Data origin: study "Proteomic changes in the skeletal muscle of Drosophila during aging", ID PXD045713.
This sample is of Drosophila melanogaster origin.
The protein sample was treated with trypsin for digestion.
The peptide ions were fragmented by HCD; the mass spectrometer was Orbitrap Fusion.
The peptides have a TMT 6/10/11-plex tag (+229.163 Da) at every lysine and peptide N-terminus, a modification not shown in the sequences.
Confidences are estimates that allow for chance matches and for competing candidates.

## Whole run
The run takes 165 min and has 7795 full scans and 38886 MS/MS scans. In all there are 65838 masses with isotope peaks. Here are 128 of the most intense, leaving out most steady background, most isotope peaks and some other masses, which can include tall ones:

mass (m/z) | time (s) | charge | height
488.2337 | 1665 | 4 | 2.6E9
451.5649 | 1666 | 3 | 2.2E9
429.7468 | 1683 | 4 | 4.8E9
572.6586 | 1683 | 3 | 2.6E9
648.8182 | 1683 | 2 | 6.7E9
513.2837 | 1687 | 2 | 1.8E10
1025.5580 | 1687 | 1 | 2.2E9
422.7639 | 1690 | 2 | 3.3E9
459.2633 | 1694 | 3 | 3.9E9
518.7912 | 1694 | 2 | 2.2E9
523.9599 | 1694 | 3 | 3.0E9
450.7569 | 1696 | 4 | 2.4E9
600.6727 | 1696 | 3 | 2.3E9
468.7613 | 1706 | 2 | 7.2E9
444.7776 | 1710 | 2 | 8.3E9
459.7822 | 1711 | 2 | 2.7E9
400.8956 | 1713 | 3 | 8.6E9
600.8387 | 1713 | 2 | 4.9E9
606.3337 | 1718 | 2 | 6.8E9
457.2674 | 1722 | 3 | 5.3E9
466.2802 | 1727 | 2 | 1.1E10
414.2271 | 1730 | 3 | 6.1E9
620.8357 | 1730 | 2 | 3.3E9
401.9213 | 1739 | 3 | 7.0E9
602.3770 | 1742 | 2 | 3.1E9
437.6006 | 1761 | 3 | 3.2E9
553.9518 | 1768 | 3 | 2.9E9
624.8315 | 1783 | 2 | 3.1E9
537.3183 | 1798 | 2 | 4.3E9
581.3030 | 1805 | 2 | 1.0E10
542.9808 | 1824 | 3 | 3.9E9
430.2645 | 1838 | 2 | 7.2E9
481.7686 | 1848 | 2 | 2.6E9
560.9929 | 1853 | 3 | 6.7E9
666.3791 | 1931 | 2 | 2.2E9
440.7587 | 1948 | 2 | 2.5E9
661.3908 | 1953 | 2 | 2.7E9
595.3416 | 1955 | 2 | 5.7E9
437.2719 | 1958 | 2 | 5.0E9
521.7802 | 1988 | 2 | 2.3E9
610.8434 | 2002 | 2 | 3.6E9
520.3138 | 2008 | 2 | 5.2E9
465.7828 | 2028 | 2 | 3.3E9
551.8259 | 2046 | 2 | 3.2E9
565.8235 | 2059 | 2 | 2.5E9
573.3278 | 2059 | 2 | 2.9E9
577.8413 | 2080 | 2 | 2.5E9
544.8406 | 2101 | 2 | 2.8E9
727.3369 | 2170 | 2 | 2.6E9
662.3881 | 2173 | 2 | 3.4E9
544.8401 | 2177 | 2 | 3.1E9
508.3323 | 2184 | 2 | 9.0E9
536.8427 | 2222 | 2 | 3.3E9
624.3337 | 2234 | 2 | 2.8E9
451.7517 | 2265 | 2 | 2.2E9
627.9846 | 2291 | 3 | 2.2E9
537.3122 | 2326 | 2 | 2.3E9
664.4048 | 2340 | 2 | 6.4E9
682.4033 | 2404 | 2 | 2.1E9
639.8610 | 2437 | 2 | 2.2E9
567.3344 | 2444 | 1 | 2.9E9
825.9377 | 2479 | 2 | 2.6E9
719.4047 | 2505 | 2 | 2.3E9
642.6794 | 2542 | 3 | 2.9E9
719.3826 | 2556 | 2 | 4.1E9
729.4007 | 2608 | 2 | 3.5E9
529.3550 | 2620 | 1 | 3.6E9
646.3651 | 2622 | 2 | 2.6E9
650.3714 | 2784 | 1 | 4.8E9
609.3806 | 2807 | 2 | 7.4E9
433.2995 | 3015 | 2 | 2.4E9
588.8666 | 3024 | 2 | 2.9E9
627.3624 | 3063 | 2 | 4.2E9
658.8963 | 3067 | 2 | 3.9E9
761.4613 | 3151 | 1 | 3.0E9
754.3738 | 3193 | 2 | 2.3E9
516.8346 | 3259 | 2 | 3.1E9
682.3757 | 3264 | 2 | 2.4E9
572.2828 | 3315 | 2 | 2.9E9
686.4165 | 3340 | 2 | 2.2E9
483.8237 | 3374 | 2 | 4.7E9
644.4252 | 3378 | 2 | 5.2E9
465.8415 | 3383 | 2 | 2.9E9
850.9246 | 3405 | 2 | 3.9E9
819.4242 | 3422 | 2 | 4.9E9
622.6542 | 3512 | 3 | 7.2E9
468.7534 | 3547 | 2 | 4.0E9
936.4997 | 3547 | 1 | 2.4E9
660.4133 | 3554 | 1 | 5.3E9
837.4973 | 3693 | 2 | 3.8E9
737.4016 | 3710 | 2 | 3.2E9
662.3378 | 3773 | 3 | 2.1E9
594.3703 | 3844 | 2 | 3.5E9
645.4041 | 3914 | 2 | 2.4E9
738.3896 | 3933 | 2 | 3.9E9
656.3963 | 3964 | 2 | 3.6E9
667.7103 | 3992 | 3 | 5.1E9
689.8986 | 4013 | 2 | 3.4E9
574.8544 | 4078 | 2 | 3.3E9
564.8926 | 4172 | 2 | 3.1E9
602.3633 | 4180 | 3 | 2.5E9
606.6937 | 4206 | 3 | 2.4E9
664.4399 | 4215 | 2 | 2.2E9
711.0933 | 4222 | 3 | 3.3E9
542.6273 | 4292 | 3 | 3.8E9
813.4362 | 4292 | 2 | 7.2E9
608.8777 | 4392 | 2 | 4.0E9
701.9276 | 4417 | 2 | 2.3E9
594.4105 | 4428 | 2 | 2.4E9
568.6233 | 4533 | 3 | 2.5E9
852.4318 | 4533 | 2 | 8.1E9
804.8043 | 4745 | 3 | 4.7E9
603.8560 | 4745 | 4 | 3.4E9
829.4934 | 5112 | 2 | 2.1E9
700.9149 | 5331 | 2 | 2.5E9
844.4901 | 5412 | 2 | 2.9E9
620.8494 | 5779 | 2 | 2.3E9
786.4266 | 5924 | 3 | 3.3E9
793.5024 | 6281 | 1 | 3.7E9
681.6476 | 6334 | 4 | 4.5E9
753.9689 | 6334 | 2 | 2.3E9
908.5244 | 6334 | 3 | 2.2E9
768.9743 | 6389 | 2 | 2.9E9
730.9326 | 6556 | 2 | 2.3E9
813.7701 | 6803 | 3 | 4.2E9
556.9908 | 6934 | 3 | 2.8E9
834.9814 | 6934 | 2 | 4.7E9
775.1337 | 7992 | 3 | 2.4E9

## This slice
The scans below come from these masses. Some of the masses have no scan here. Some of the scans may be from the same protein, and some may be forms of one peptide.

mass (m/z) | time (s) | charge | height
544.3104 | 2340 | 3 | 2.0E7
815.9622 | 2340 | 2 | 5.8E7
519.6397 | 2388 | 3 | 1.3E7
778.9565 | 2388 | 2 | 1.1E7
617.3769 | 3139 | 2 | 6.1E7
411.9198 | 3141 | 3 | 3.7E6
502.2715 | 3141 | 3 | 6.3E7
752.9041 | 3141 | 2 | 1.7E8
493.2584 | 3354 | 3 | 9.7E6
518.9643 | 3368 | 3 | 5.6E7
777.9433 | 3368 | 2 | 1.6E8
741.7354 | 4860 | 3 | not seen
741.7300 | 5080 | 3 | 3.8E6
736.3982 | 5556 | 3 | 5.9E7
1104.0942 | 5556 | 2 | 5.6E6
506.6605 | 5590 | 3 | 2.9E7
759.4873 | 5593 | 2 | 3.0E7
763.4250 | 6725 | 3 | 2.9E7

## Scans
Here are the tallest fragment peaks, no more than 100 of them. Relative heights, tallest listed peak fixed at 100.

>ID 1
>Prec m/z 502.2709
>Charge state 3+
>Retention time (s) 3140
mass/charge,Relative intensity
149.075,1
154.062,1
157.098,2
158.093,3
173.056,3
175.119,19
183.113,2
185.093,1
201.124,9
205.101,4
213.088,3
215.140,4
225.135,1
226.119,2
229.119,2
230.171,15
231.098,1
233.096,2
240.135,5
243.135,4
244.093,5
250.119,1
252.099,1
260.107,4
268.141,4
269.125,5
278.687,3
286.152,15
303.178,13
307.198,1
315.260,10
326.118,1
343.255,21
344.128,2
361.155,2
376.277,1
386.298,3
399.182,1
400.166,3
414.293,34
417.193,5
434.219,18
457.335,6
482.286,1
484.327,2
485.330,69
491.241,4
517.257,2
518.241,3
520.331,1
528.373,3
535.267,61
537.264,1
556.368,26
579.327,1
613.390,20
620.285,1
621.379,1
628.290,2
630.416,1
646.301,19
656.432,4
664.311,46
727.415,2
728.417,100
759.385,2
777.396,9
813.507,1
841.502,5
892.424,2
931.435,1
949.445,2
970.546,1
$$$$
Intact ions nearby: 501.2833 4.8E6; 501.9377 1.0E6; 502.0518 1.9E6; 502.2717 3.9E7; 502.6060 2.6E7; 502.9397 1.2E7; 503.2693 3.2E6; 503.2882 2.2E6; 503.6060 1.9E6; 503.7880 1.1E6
Matches: {"IAAAGDLETMQR": "99%"}
Source protein: Leucine-rich PPR motif-containing protein, mitochondrial (bsf, Q9VJ86)
Peak identities:
158.093	y1-NH3
173.056	internal-GD
175.119	y1
201.124	internal-DL-CO
205.101	internal-TM-CO
213.088	internal-ET-H2O
215.140	internal-LE-CO
229.119	internal-DL
230.171	whole tag
231.098	internal-ET
233.096	internal-TM
243.135	internal-LE
244.093	internal-AGD
260.107	internal-MQ
268.141	y4 2+
286.152	y2-NH3
303.178	y2
315.260	a1
343.255	b1
361.155	internal-TMQ
386.298	a2
414.293	b2
417.193	y3-NH3
434.219	y3
457.335	a3
485.330	b3
517.257	y4-H2O
518.241	y4-NH3
528.373	a4
535.267	y4
556.368	b4
613.390	b5
646.301	y5-H2O
664.311	y5
728.417	b6
759.385	y6-H2O
777.396	y6
813.507	a7
841.502	b7
892.424	y7
931.435	y8-H2O
949.445	y8
970.546	b8

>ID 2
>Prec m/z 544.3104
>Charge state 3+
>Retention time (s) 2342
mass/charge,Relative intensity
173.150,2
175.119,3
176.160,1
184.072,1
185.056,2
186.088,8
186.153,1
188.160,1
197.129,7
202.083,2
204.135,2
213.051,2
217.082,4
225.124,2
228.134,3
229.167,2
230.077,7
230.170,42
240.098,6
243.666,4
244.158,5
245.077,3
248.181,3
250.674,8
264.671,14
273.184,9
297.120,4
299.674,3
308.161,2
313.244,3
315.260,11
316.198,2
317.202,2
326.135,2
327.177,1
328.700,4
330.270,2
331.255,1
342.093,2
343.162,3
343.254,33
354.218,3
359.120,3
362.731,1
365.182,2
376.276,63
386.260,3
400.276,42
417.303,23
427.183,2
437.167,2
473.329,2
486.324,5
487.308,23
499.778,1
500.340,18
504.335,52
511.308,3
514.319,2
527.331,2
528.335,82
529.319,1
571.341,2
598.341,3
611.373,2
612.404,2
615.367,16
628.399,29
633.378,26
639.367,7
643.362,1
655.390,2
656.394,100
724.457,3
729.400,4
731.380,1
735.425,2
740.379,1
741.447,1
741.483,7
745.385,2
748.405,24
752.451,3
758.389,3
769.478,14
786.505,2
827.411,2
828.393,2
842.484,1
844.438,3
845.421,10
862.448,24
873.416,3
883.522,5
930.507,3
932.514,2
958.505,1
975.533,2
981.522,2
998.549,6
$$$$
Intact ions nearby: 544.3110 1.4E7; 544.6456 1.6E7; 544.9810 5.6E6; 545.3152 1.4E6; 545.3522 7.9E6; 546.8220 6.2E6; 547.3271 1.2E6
Matches: {"IGQQLNDEQK": "99%"}
Source protein: Leucine-rich PPR motif-containing protein, mitochondrial (bsf, Q9VJ86)
Peak identities:
186.088	internal-GQ
202.083	internal-ND-CO
217.082	internal-DE-CO
228.134	internal-LN
230.077	internal-ND
230.170	whole tag
244.158	y2-NH3 2+
245.077	internal-DE
315.260	a1
343.162	internal-LND
343.254	b1
359.120	internal-NDE
376.276	y1
400.276	b2
486.324	y2-H2O
487.308	y2-NH3
500.340	a3
504.335	y2
511.308	b3-NH3
528.335	b3
615.367	y3-H2O
628.399	a4
633.378	y3
639.367	b4-NH3
656.394	b4
731.380	y4-NH3
741.483	a5
748.405	y4
752.451	b5-NH3
769.478	b5
844.438	y5-H2O
845.421	y5-NH3
862.448	y5
883.522	b6
958.505	y6-NH3
975.533	y6
981.522	b7-NH3
998.549	b7

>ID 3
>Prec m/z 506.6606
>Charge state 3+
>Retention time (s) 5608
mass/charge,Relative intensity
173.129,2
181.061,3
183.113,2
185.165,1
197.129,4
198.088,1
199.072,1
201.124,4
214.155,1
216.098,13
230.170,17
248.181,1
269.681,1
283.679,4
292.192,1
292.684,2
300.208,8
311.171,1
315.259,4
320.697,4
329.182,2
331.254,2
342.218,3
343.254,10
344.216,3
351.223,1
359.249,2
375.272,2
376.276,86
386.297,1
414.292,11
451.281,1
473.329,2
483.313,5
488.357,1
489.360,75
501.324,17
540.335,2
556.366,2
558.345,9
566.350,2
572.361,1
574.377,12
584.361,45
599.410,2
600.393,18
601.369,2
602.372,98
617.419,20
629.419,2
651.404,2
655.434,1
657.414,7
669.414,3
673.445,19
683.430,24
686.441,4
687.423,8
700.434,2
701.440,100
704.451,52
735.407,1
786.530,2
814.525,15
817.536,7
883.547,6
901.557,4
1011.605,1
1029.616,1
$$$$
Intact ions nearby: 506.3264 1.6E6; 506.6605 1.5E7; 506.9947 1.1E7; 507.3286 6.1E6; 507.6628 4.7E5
Matches: {"LASTVISQLK": "99%"}
Source protein: Leucine-rich PPR motif-containing protein, mitochondrial (bsf, Q9VJ86)
Peak identities:
173.129	internal-TV-CO
183.113	internal-TV-H2O
198.088	internal-SQ-H2O
201.124	internal-TV
216.098	internal-SQ
230.170	whole tag
311.171	internal-ISQ-H2O
315.259	a1
329.182	internal-ISQ
343.254	b1
344.216	y4-NH3 2+
359.249	y1-NH3
376.276	y1
386.297	a2
414.292	b2
473.329	a3
483.313	b3-H2O
489.360	y2
501.324	b3
574.377	a4
584.361	b4-H2O
599.410	y3-H2O
600.393	y3-NH3
602.372	b4
617.419	y3
673.445	a5
683.430	b5-H2O
686.441	y4-H2O
687.423	y4-NH3
701.440	b5
704.451	y4
786.530	a6
814.525	b6
817.536	y5
883.547	b7-H2O
901.557	b7
1011.605	b8-H2O
1029.616	b8

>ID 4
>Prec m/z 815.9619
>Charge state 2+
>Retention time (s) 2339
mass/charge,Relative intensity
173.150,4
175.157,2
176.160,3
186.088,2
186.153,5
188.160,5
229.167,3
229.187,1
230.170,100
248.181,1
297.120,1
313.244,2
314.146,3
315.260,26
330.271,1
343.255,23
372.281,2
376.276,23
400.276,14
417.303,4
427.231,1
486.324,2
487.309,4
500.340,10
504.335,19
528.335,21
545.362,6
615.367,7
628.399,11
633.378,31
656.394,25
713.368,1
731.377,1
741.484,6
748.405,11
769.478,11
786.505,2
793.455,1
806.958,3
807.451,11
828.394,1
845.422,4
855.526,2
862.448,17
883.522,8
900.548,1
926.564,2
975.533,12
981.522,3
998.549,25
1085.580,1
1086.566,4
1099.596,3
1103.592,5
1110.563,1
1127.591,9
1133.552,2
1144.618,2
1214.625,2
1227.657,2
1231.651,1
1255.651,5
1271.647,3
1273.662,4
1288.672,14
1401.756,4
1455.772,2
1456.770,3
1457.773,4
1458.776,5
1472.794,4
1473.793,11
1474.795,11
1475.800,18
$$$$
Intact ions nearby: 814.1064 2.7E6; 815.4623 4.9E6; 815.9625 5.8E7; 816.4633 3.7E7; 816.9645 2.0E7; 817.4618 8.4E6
Same neutral mass as scan 2, in a different charge state and at about the same time. Shared peaks include that scan's b6, b7, y1, y2, y3, y4, y5 and y6.
Matches: {"IGQQLNDEQK": "99%"}
Source protein: Leucine-rich PPR motif-containing protein, mitochondrial (bsf, Q9VJ86)
Peak identities:
186.088	internal-GQ
230.170	whole tag
314.146	internal-GQQ
315.260	a1
343.255	b1
372.281	a2
376.276	y1
400.276	b2
427.231	internal-GQQL
486.324	y2-H2O
487.309	y2-NH3
500.340	a3
504.335	y2
528.335	b3
615.367	y3-H2O
628.399	a4
633.378	y3
656.394	b4
731.377	y4-NH3
741.484	a5
748.405	y4
769.478	b5
806.958	p-H2O 2+
807.451	p-NH3 2+
845.422	y5-NH3
855.526	a6
862.448	y5
883.522	b6
975.533	y6
981.522	b7-NH3
998.549	b7
1085.580	y7-H2O
1086.566	y7-NH3
1099.596	a8
1103.592	y7
1110.563	b8-NH3
1127.591	b8
1214.625	y8-NH3
1227.657	a9
1231.651	y8
1255.651	b9
1271.647	y9-NH3
1288.672	y9

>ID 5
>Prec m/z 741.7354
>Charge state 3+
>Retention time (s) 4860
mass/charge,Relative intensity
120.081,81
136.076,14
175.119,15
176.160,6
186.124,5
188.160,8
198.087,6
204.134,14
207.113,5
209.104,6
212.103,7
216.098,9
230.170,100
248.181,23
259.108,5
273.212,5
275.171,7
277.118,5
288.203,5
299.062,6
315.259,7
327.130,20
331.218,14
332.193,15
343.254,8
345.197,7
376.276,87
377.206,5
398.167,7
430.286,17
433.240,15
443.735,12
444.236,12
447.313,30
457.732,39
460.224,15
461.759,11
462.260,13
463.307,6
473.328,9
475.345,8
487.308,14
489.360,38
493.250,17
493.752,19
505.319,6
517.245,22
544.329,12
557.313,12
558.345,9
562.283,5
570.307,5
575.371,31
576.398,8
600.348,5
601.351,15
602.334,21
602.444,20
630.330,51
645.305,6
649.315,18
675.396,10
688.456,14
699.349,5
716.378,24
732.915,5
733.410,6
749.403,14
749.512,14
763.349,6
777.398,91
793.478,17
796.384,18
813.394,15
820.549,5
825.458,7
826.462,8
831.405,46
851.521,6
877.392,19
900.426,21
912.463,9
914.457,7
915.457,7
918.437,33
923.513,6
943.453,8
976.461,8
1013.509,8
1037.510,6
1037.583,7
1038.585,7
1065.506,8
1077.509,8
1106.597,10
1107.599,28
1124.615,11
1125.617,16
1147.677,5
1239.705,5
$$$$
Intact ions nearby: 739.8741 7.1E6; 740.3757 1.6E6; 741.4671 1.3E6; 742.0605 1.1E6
Matches: {"M[Oxidation]QEENVTPNDAFLLK": "90%"}
Source protein: Leucine-rich PPR motif-containing protein, mitochondrial (bsf, Q9VJ86)
Peak identities:
120.081	imm. F
230.170	whole tag
376.276	y1
377.206	b1
489.360	y2
570.307	b3-CH4SO
602.444	y3
699.349	b4-CH4SO
749.512	y4
763.349	b4
813.394	b5-CH4SO
820.549	y5
877.392	b5
912.463	b6-CH4SO
976.461	b6
1013.509	b7-CH4SO
1077.509	b7

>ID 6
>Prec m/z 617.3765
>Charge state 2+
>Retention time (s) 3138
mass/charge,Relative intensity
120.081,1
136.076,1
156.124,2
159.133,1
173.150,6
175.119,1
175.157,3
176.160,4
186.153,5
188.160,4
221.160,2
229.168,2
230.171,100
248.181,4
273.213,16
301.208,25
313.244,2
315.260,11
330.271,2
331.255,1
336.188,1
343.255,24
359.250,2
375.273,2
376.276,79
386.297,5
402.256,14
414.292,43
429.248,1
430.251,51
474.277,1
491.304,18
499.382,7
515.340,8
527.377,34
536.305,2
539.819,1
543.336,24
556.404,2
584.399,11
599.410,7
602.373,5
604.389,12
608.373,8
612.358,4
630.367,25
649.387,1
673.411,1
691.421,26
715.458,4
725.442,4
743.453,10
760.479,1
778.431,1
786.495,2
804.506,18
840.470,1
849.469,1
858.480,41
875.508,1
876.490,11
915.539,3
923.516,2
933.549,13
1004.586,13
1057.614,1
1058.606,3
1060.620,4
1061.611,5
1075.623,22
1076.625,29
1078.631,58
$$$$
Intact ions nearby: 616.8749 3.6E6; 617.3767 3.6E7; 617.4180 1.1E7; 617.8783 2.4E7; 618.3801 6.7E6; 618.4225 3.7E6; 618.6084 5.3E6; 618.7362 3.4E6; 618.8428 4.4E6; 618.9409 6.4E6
Matches: {"AELSLDK": "99%"}
Source protein: Leucine-rich PPR motif-containing protein, mitochondrial (bsf, Q9VJ86)
Peak identities:
230.171	whole tag
273.213	a1
301.208	b1
359.250	y1-NH3
376.276	y1
402.256	a2
430.251	b2
474.277	y2-NH3
491.304	y2
515.340	a3
543.336	b3
602.373	a4
604.389	y3
608.373	p-H2O 2+
612.358	b4-H2O
630.367	b4
673.411	y4-H2O
691.421	y4
715.458	a5
725.442	b5-H2O
743.453	b5
786.495	y5-H2O
804.506	y5
840.470	b6-H2O
858.480	b6
915.539	y6-H2O
933.549	y6

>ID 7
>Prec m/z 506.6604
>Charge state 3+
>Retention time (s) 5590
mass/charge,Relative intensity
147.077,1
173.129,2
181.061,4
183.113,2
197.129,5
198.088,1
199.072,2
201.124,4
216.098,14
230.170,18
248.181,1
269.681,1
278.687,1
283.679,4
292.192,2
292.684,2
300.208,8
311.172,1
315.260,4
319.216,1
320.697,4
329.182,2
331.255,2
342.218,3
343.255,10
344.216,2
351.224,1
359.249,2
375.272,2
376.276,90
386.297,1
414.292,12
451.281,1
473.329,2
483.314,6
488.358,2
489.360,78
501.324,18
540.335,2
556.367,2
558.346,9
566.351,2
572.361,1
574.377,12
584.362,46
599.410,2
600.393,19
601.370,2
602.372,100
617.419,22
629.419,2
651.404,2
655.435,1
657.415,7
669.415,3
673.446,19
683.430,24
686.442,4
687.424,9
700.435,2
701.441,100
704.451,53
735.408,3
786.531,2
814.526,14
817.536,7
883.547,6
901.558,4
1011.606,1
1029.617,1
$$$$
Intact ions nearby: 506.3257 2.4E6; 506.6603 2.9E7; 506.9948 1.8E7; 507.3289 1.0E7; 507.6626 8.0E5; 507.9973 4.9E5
The same precursor as scan 3 and at about the same time. The peaks in common include scan 3's b6, b7, b8, y1, y2, y3, y4 and y5.
Matches: {"LASTVISQLK": "99%"}
Source protein: Leucine-rich PPR motif-containing protein, mitochondrial (bsf, Q9VJ86)
Peak identities:
173.129	internal-TV-CO
183.113	internal-TV-H2O
198.088	internal-SQ-H2O
201.124	internal-TV
216.098	internal-SQ
230.170	whole tag
311.172	internal-ISQ-H2O
315.260	a1
329.182	internal-ISQ
343.255	b1
344.216	y4-NH3 2+
359.249	y1-NH3
376.276	y1
386.297	a2
414.292	b2
473.329	a3
483.314	b3-H2O
489.360	y2
501.324	b3
574.377	a4
584.362	b4-H2O
599.410	y3-H2O
600.393	y3-NH3
602.372	b4
617.419	y3
673.446	a5
683.430	b5-H2O
686.442	y4-H2O
687.424	y4-NH3
701.441	b5
704.451	y4
786.531	a6
814.526	b6
817.536	y5
883.547	b7-H2O
901.558	b7
1011.606	b8-H2O
1029.617	b8

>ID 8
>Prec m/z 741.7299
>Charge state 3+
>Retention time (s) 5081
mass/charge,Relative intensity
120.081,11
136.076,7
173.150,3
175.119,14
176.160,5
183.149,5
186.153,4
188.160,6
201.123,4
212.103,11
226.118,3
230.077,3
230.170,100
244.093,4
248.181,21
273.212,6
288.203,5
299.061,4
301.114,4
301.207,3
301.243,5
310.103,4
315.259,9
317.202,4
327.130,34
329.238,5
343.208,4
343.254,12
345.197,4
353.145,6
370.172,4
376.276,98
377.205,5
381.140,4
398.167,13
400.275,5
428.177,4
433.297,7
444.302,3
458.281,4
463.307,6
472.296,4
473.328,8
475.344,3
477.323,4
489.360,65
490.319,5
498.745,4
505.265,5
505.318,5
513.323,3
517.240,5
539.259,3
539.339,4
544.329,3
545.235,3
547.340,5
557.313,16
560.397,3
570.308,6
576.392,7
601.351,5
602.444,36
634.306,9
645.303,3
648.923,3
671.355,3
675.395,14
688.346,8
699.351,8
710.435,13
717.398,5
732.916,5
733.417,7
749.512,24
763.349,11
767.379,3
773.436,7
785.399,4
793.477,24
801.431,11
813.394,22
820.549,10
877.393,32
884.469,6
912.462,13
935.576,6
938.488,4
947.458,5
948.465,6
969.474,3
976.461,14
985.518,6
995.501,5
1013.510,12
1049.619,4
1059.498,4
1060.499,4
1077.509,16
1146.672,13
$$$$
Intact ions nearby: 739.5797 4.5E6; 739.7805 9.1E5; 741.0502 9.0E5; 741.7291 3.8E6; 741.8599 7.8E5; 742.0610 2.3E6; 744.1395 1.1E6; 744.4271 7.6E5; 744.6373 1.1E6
Same precursor as scan 5, but 4 min later. The peaks in common include that scan's b5, b6, b7, y1, y2, y3, y4 and y5.
Matches: {"M[Oxidation]QEENVTPNDAFLLK": "99%"}
Source protein: Leucine-rich PPR motif-containing protein, mitochondrial (bsf, Q9VJ86)
Peak identities:
120.081	imm. F
230.170	whole tag
301.114	internal-NDA
327.130	internal-PND
376.276	y1
377.205	b1
398.167	internal-PNDA
428.177	internal-TPND
489.360	y2
505.265	b2
545.235	internal-PNDAF
570.308	b3-CH4SO
602.444	y3
634.306	b3
699.351	b4-CH4SO
749.512	y4
763.349	b4
813.394	b5-CH4SO
820.549	y5
877.393	b5
912.462	b6-CH4SO
935.576	y6
948.465	a6
976.461	b6
1013.510	b7-CH4SO
1049.619	y7
1059.498	b7-H2O
1060.499	b7-H2O 13C
1077.509	b7
1146.672	y8

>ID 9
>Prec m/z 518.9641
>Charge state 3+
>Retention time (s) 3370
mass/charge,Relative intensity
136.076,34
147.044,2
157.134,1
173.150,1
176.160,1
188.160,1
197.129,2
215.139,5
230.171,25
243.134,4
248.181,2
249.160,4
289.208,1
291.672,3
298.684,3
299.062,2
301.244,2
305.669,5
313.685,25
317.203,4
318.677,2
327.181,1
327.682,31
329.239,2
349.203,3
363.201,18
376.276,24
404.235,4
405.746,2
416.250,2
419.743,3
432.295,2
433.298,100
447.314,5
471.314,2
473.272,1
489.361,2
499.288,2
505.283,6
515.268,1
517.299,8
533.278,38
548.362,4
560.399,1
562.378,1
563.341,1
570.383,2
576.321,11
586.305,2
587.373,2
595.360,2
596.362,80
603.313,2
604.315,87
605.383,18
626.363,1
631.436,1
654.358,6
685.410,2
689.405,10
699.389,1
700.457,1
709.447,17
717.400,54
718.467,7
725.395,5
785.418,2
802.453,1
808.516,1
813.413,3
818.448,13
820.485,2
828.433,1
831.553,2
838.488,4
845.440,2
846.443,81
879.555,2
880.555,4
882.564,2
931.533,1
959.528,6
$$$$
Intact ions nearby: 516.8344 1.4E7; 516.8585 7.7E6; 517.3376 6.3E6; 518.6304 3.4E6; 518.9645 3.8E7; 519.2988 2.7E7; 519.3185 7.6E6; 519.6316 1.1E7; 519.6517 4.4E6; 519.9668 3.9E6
Matches: {"SSEALEIYGK": "99%"}
Source protein: Leucine-rich PPR motif-containing protein, mitochondrial (bsf, Q9VJ86)
Peak identities:
136.076	imm. Y
215.139	internal-LE-CO
230.171	whole tag
243.134	internal-LE
289.208	a1
298.684	y3 2+
317.203	b1
376.276	y1
404.235	b2
433.298	y2
505.283	a3
515.268	b3-H2O
533.278	b3
576.321	a4
586.305	b4-H2O
596.362	y3
604.315	b4
689.405	a5
699.389	b5-H2O
709.447	y4
717.400	b5
818.448	a6
820.485	y5-H2O
828.433	b6-H2O
838.488	y5
846.443	b6
931.533	a7
959.528	b7

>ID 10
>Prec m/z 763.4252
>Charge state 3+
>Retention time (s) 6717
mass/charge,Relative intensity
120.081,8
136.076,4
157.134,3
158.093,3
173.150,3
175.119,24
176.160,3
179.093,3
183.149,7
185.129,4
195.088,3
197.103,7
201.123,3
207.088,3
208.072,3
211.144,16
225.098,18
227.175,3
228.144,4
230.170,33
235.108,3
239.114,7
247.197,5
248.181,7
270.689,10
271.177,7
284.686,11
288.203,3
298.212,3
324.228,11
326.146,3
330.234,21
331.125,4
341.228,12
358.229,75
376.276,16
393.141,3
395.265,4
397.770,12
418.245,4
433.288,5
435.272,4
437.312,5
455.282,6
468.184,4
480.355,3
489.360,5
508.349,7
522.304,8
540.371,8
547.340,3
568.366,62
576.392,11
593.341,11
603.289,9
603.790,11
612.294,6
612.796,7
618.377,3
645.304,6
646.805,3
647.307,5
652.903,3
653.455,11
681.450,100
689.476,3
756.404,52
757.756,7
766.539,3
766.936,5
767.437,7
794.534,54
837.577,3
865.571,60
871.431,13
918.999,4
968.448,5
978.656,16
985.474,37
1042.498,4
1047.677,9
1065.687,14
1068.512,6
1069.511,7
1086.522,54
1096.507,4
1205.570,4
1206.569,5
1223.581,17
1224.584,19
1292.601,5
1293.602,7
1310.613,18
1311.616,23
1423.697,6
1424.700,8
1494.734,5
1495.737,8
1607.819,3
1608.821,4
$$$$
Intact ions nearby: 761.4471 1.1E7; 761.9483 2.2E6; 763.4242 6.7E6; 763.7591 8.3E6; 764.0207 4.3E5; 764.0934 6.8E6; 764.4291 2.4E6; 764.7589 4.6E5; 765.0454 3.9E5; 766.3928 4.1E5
Matches: {"QPLILALSHTNDYASFIR": "99%"}
Source protein: Leucine-rich PPR motif-containing protein, mitochondrial (bsf, Q9VJ86)
Peak identities:
120.081	imm. F
136.076	imm. Y
157.134	internal-LA-CO
158.093	y1-NH3
175.119	y1
183.149	internal-PL-CO
185.129	internal-LA
197.103	internal-SH-CO
201.123	internal-LS
207.088	internal-SH-H2O
211.144	internal-PL
225.098	internal-SH
227.175	internal-LI
230.170	whole tag
235.108	internal-YA
239.114	internal-HT
271.177	y2-NH3
288.203	y2
298.212	internal-ILA
324.228	internal-PLI
326.146	internal-SHT
330.234	a1
331.125	internal-TND
358.229	b1
393.141	internal-NDY
418.245	y3-NH3
435.272	y3
437.312	internal-PLIL
455.282	b2
468.184	internal-HTND
508.349	internal-PLILA
522.304	y4
540.371	a3
568.366	b3
593.341	y5
603.289	y10-H2O 2+
603.790	y10-H2O 2+ 13C
612.294	y10 2+
612.796	y10 2+ 13C
646.805	y11-H2O 2+
653.455	a4
681.450	b4
756.404	y6
757.756	p-NH3 3+
766.539	a5
766.936	b12 2+
767.437	b12 2+ 13C
794.534	b5
837.577	a6
865.571	b6
871.431	y7
968.448	y8-NH3
978.656	b7
985.474	y8
1047.677	b8-H2O
1065.687	b8
1068.512	y9-H2O
1069.511	y9-H2O 13C
1086.522	y9
1205.570	y10-H2O
1206.569	y10-H2O 13C
1223.581	y10
1224.584	y10 13C
1292.601	y11-H2O
1293.602	y11-H2O 13C
1310.613	y11
1311.616	y11 13C
1423.697	y12
1424.700	y12 13C
1494.734	y13
1495.737	y13 13C
1607.819	y14
1608.821	y14 13C

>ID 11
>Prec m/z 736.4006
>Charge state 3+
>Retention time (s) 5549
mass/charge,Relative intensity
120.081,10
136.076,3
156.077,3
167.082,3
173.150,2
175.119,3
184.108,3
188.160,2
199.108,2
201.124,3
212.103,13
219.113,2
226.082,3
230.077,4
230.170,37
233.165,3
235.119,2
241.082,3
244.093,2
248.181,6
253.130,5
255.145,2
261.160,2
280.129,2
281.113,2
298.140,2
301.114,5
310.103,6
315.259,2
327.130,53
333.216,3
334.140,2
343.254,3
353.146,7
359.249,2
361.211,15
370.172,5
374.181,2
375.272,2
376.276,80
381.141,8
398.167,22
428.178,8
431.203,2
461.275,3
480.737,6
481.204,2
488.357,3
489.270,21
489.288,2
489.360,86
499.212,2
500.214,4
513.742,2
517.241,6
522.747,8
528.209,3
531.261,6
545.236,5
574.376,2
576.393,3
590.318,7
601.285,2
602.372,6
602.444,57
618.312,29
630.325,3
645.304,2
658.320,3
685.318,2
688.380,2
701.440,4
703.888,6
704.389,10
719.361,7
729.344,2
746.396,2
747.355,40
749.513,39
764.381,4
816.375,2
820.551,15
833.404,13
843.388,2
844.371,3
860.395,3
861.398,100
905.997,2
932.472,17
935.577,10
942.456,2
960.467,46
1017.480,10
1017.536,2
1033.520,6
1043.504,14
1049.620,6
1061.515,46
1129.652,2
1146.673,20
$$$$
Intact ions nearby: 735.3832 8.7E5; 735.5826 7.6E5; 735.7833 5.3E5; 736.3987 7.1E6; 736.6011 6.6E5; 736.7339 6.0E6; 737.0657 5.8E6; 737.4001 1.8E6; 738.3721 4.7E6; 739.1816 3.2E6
Relative to scan 8, this peptide measures about 15.99 Da lighter. The peaks in common include that scan's y1, y2, y3, y4, y5, y6, y7 and y8. Moved by the same mass: that scan's b1 to 361.211, b2 to 489.270, b3 to 618.312, b4 to 747.355, b5 to 861.398.
Matches: {"MQEENVTPNDAFLLK": "99%"}
Source protein: Leucine-rich PPR motif-containing protein, mitochondrial (bsf, Q9VJ86)
Peak identities:
120.081	imm. F
184.108	internal-PN-CO
199.108	internal-TP
201.124	internal-VT
212.103	internal-PN
219.113	internal-AF
226.082	internal-EN-H2O
230.077	internal-ND
230.170	whole tag
233.165	internal-FL-CO
244.093	internal-EN
261.160	internal-FL
301.114	internal-NDA
327.130	internal-PND
333.216	a1
334.140	internal-DAF
359.249	y1-NH3
361.211	b1
376.276	y1
398.167	internal-PNDA
428.178	internal-TPND
461.275	a2
489.270	b2
489.360	y2
545.236	internal-PNDAF
590.318	a3
601.285	b3-NH3
602.444	y3
618.312	b3
658.320	internal-PNDAFL
719.361	a4
729.344	b4-H2O
747.355	b4
749.513	y4
820.551	y5
833.404	a5
843.388	b5-H2O
844.371	b5-NH3
861.398	b5
932.472	a6
935.577	y6
942.456	b6-H2O
960.467	b6
1033.520	a7
1043.504	b7-H2O
1049.620	y7
1061.515	b7
1129.652	y8-NH3
1146.673	y8

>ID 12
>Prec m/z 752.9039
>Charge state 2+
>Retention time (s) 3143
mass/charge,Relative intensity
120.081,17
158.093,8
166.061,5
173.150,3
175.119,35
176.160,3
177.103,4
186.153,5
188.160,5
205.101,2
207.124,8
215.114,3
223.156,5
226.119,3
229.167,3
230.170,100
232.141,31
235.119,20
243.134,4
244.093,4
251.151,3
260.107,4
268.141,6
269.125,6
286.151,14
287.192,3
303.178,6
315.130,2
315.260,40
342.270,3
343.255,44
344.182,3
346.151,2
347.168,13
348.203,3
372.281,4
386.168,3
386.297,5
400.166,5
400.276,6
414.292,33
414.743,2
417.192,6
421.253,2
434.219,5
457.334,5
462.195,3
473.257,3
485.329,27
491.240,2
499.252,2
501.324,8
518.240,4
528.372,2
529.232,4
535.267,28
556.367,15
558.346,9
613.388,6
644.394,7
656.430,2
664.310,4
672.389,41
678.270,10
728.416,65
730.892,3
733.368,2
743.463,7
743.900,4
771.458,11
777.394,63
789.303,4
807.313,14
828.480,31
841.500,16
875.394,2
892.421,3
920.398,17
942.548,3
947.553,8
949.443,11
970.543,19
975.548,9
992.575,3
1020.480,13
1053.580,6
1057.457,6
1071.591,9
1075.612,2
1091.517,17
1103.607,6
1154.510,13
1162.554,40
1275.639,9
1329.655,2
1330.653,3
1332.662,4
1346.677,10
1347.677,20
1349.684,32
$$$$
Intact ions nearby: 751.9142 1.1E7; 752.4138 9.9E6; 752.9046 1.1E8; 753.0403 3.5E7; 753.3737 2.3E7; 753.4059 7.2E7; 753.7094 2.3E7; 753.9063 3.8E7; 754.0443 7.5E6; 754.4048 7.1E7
Same neutral mass as scan 1, in a different charge state and at about the same time. The peaks in common include that scan's y1, y2, y3, y4, y5, y6, y7 and y8.
Matches: {"IAAAGDLETMQR": "99%"}
Source protein: Leucine-rich PPR motif-containing protein, mitochondrial (bsf, Q9VJ86)
Peak identities:
158.093	y1-NH3
175.119	y1
230.170	whole tag
243.134	internal-LE
244.093	internal-AGD
260.107	internal-MQ
286.151	y2-NH3
303.178	y2
315.130	internal-AAGD
315.260	a1
343.255	b1
344.182	internal-LET
386.297	a2
414.292	b2
417.192	y3-NH3
434.219	y3
457.334	a3
485.329	b3
518.240	y4-NH3
528.372	a4
535.267	y4
556.367	b4
613.388	b5
664.310	y5
728.416	b6
743.900	p-H2O 2+
777.394	y6
841.500	b7
875.394	y7-NH3
892.421	y7
942.548	a8
949.443	y8
970.543	b8
1020.480	y9
1053.580	b9-H2O
1071.591	b9
1091.517	y10
1162.554	y11

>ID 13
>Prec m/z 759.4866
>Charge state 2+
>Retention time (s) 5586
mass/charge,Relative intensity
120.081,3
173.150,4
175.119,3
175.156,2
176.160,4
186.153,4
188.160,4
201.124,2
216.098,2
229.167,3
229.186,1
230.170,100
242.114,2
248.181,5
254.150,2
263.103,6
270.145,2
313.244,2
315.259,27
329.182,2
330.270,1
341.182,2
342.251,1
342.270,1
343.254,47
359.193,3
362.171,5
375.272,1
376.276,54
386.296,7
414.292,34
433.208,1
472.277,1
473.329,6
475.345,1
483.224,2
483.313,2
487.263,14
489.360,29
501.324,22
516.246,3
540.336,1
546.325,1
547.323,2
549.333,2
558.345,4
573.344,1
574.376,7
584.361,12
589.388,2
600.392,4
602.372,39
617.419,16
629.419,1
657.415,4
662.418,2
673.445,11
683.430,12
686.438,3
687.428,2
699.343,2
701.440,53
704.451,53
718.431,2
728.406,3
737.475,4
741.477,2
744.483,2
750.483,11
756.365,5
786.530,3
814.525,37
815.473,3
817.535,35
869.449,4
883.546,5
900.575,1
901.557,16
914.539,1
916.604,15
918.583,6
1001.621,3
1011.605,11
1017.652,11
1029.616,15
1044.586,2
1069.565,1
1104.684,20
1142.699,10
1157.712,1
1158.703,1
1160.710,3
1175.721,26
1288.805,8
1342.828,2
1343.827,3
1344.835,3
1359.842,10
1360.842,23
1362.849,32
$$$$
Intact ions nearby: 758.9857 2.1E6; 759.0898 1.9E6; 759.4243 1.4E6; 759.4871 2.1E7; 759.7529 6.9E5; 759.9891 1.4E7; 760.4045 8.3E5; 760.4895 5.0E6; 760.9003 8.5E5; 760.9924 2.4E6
The same neutral mass as scan 7, in a different charge state and at about the same time. Recurring here: scan 7's b6, b7, b8, y1, y2, y3, y4 and y5.
Matches: {"LASTVISQLK": "99%"}
Source protein: Leucine-rich PPR motif-containing protein, mitochondrial (bsf, Q9VJ86)
Peak identities:
201.124	internal-TV
216.098	internal-SQ
230.170	whole tag
315.259	a1
329.182	internal-ISQ
343.254	b1
359.193	internal-ASTV
376.276	y1
386.296	a2
414.292	b2
473.329	a3
483.313	b3-H2O
489.360	y2
501.324	b3
574.376	a4
584.361	b4-H2O
600.392	y3-NH3
602.372	b4
617.419	y3
673.445	a5
683.430	b5-H2O
686.438	y4-H2O
687.428	y4-NH3
701.440	b5
704.451	y4
750.483	p-H2O 2+
786.530	a6
814.525	b6
817.535	y5
883.546	b7-H2O
901.557	b7
916.604	y6
1001.621	a8
1011.605	b8-H2O
1017.652	y7
1029.616	b8
1104.684	y8
1142.699	b9
1157.712	y9-H2O
1158.703	y9-NH3
1175.721	y9

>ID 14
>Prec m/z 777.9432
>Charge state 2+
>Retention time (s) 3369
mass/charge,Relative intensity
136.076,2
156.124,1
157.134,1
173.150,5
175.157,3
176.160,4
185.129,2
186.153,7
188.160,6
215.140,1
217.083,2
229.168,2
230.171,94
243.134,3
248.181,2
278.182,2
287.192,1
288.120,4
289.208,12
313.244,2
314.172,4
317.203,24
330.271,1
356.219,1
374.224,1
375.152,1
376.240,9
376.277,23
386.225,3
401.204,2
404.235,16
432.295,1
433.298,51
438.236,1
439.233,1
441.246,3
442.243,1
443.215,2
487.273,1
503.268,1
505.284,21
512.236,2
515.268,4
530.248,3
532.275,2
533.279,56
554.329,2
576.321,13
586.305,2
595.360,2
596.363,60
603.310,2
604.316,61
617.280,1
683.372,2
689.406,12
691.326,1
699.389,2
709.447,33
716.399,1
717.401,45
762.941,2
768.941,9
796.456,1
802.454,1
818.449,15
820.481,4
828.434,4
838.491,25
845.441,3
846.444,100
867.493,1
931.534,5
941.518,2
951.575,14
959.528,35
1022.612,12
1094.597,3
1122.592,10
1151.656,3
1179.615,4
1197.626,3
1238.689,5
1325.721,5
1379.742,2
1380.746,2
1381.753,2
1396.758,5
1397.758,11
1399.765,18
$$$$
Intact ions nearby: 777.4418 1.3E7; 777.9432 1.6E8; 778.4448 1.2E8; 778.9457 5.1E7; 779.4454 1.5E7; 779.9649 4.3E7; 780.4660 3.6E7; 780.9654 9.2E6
The same neutral mass as scan 9, at another charge and at about the same time. Recurring here: scan 9's b5, b6, b7, y1, y2, y3, y4 and y5.
Matches: {"SSEALEIYGK": "99%"}
Source protein: Leucine-rich PPR motif-containing protein, mitochondrial (bsf, Q9VJ86)
Peak identities:
136.076	imm. Y
157.134	internal-AL-CO
185.129	internal-AL
215.140	internal-LE-CO
217.083	internal-SE
230.171	whole tag
243.134	internal-LE
288.120	internal-SEA
289.208	a1
314.172	internal-EAL
317.203	b1
356.219	internal-LEI
376.240	a2
376.277	y1
386.225	b2-H2O
401.204	internal-SEAL
404.235	b2
433.298	y2
443.215	internal-EALE
505.284	a3
515.268	b3-H2O
533.279	b3
576.321	a4
586.305	b4-H2O
596.363	y3
604.316	b4
689.406	a5
699.389	b5-H2O
709.447	y4
717.401	b5
768.941	p-H2O 2+
818.449	a6
820.481	y5-H2O
828.434	b6-H2O
838.491	y5
846.444	b6
931.534	a7
941.518	b7-H2O
951.575	y6
959.528	b7
1022.612	y7
1094.597	a8
1122.592	b8
1151.656	y8
1179.615	b9
1238.689	y9

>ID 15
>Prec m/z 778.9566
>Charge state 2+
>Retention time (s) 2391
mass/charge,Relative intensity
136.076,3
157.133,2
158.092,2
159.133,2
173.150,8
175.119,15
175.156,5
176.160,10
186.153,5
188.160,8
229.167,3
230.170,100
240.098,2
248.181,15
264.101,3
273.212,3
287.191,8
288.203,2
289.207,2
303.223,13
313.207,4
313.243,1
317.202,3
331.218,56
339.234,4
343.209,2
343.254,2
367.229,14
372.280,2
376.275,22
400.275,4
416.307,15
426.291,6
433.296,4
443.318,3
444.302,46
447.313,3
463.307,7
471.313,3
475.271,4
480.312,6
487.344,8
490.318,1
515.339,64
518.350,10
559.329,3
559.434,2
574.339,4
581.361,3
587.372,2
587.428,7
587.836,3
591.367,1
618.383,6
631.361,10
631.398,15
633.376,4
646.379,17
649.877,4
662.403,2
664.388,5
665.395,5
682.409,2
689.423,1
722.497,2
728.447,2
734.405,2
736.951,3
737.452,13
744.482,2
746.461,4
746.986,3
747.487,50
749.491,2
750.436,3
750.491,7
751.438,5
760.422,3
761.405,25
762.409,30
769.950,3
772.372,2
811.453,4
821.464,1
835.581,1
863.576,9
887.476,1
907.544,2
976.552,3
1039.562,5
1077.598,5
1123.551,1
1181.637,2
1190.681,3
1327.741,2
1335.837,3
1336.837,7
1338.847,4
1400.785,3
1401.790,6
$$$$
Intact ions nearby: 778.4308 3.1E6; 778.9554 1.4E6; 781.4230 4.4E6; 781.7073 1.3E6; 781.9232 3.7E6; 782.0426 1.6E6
Matches: {"HLTTEIDAAK": "90%"}
Source protein: Leucine-rich PPR motif-containing protein, mitochondrial (bsf, Q9VJ86)
Peak identities:
230.170	whole tag
339.234	a1
367.229	b1
376.275	y1
447.313	y2
480.312	b2
518.350	y3
581.361	b3
633.376	y4
682.409	b4
728.447	y5-H2O
746.461	y5
769.950	p-H2O 2+
811.453	b5
976.552	y7
1039.562	b7
1077.598	y8
1181.637	b9
1190.681	y9

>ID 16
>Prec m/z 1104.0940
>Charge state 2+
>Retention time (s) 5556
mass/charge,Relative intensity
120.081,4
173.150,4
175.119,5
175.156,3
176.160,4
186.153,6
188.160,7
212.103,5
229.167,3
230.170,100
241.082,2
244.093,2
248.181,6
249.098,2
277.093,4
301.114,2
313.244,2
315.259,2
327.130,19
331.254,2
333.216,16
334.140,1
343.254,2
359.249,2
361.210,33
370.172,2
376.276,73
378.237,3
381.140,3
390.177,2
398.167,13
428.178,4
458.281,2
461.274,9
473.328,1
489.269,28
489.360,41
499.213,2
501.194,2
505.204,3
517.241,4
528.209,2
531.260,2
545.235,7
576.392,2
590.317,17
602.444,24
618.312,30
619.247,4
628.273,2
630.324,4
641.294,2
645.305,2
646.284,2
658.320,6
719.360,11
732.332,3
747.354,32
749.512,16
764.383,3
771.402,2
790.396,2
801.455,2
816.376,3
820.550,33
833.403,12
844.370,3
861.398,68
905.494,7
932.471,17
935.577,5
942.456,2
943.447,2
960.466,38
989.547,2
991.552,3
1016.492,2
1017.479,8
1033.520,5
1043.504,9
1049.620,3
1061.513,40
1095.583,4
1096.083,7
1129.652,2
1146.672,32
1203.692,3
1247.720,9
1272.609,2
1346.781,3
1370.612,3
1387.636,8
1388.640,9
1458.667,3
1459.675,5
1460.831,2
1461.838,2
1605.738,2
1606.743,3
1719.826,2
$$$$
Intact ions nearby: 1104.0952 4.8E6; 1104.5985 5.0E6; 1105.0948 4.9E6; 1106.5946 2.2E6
The same neutral mass as scan 11, at another charge and at about the same time. Recurring here: that scan's y1, y2, y3, y4, y5, y6, y7 and y8.
Matches: {"MQEENVTPNDAFLLK": "99%"}
Source protein: Leucine-rich PPR motif-containing protein, mitochondrial (bsf, Q9VJ86)
Peak identities:
120.081	imm. F
212.103	internal-PN
230.170	whole tag
244.093	internal-EN
301.114	internal-NDA
327.130	internal-PND
333.216	a1
334.140	internal-DAF
359.249	y1-NH3
361.210	b1
376.276	y1
398.167	internal-PNDA
428.178	internal-TPND
461.274	a2
489.269	b2
489.360	y2
501.194	internal-QEEN
545.235	internal-PNDAF
590.317	a3
602.444	y3
618.312	b3
658.320	internal-PNDAFL
719.360	a4
747.354	b4
749.512	y4
820.550	y5
833.403	a5
844.370	b5-NH3
861.398	b5
932.471	a6
935.577	y6
942.456	b6-H2O
943.447	b6-NH3
960.466	b6
1033.520	a7
1043.504	b7-H2O
1049.620	y7
1061.513	b7
1095.583	p-NH3 2+
1096.083	p-NH3 2+ 13C
1129.652	y8-NH3
1146.672	y8
1247.720	y9
1272.609	b9
1346.781	y10
1370.612	b10-NH3
1387.636	b10
1388.640	b10 13C
1458.667	b11
1459.675	b11 13C
1460.831	y11
1461.838	y11 13C
1605.738	b12
1606.743	b12 13C

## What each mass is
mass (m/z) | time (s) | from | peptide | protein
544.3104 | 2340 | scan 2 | IGQQLNDEQK | bsf
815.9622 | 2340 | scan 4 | IGQQLNDEQK | bsf
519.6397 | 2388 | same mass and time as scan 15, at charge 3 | HLTTEIDAAK | bsf
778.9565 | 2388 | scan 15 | HLTTEIDAAK | bsf
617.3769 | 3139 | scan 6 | AELSLDK | bsf
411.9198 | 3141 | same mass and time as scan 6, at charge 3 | AELSLDK | bsf
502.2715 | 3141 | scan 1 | IAAAGDLETMQR | bsf
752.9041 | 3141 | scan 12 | IAAAGDLETMQR | bsf
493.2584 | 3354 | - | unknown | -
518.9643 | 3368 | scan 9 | SSEALEIYGK | bsf
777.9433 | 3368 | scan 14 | SSEALEIYGK | bsf
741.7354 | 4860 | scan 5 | M[Oxidation]QEENVTPNDAFLLK | bsf
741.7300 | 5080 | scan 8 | M[Oxidation]QEENVTPNDAFLLK | bsf
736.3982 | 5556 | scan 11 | MQEENVTPNDAFLLK | bsf
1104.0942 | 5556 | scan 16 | MQEENVTPNDAFLLK | bsf
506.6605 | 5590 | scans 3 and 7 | LASTVISQLK | bsf
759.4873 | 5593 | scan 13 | LASTVISQLK | bsf
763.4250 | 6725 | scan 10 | QPLILALSHTNDYASFIR | bsf

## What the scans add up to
- Scans 1, 2, 3, 4, 5, 6, 7, 8, 9, 10, 11, 12, 13, 14, 15 and 16: 8 peptides of Leucine-rich PPR motif-containing protein, mitochondrial (bsf, Q9VJ86). These scans cover residues 57-63, 519-536, 726-735, 984-998, 1147-1168, 1193-1202 and 1296-1305 of its 1412 residues.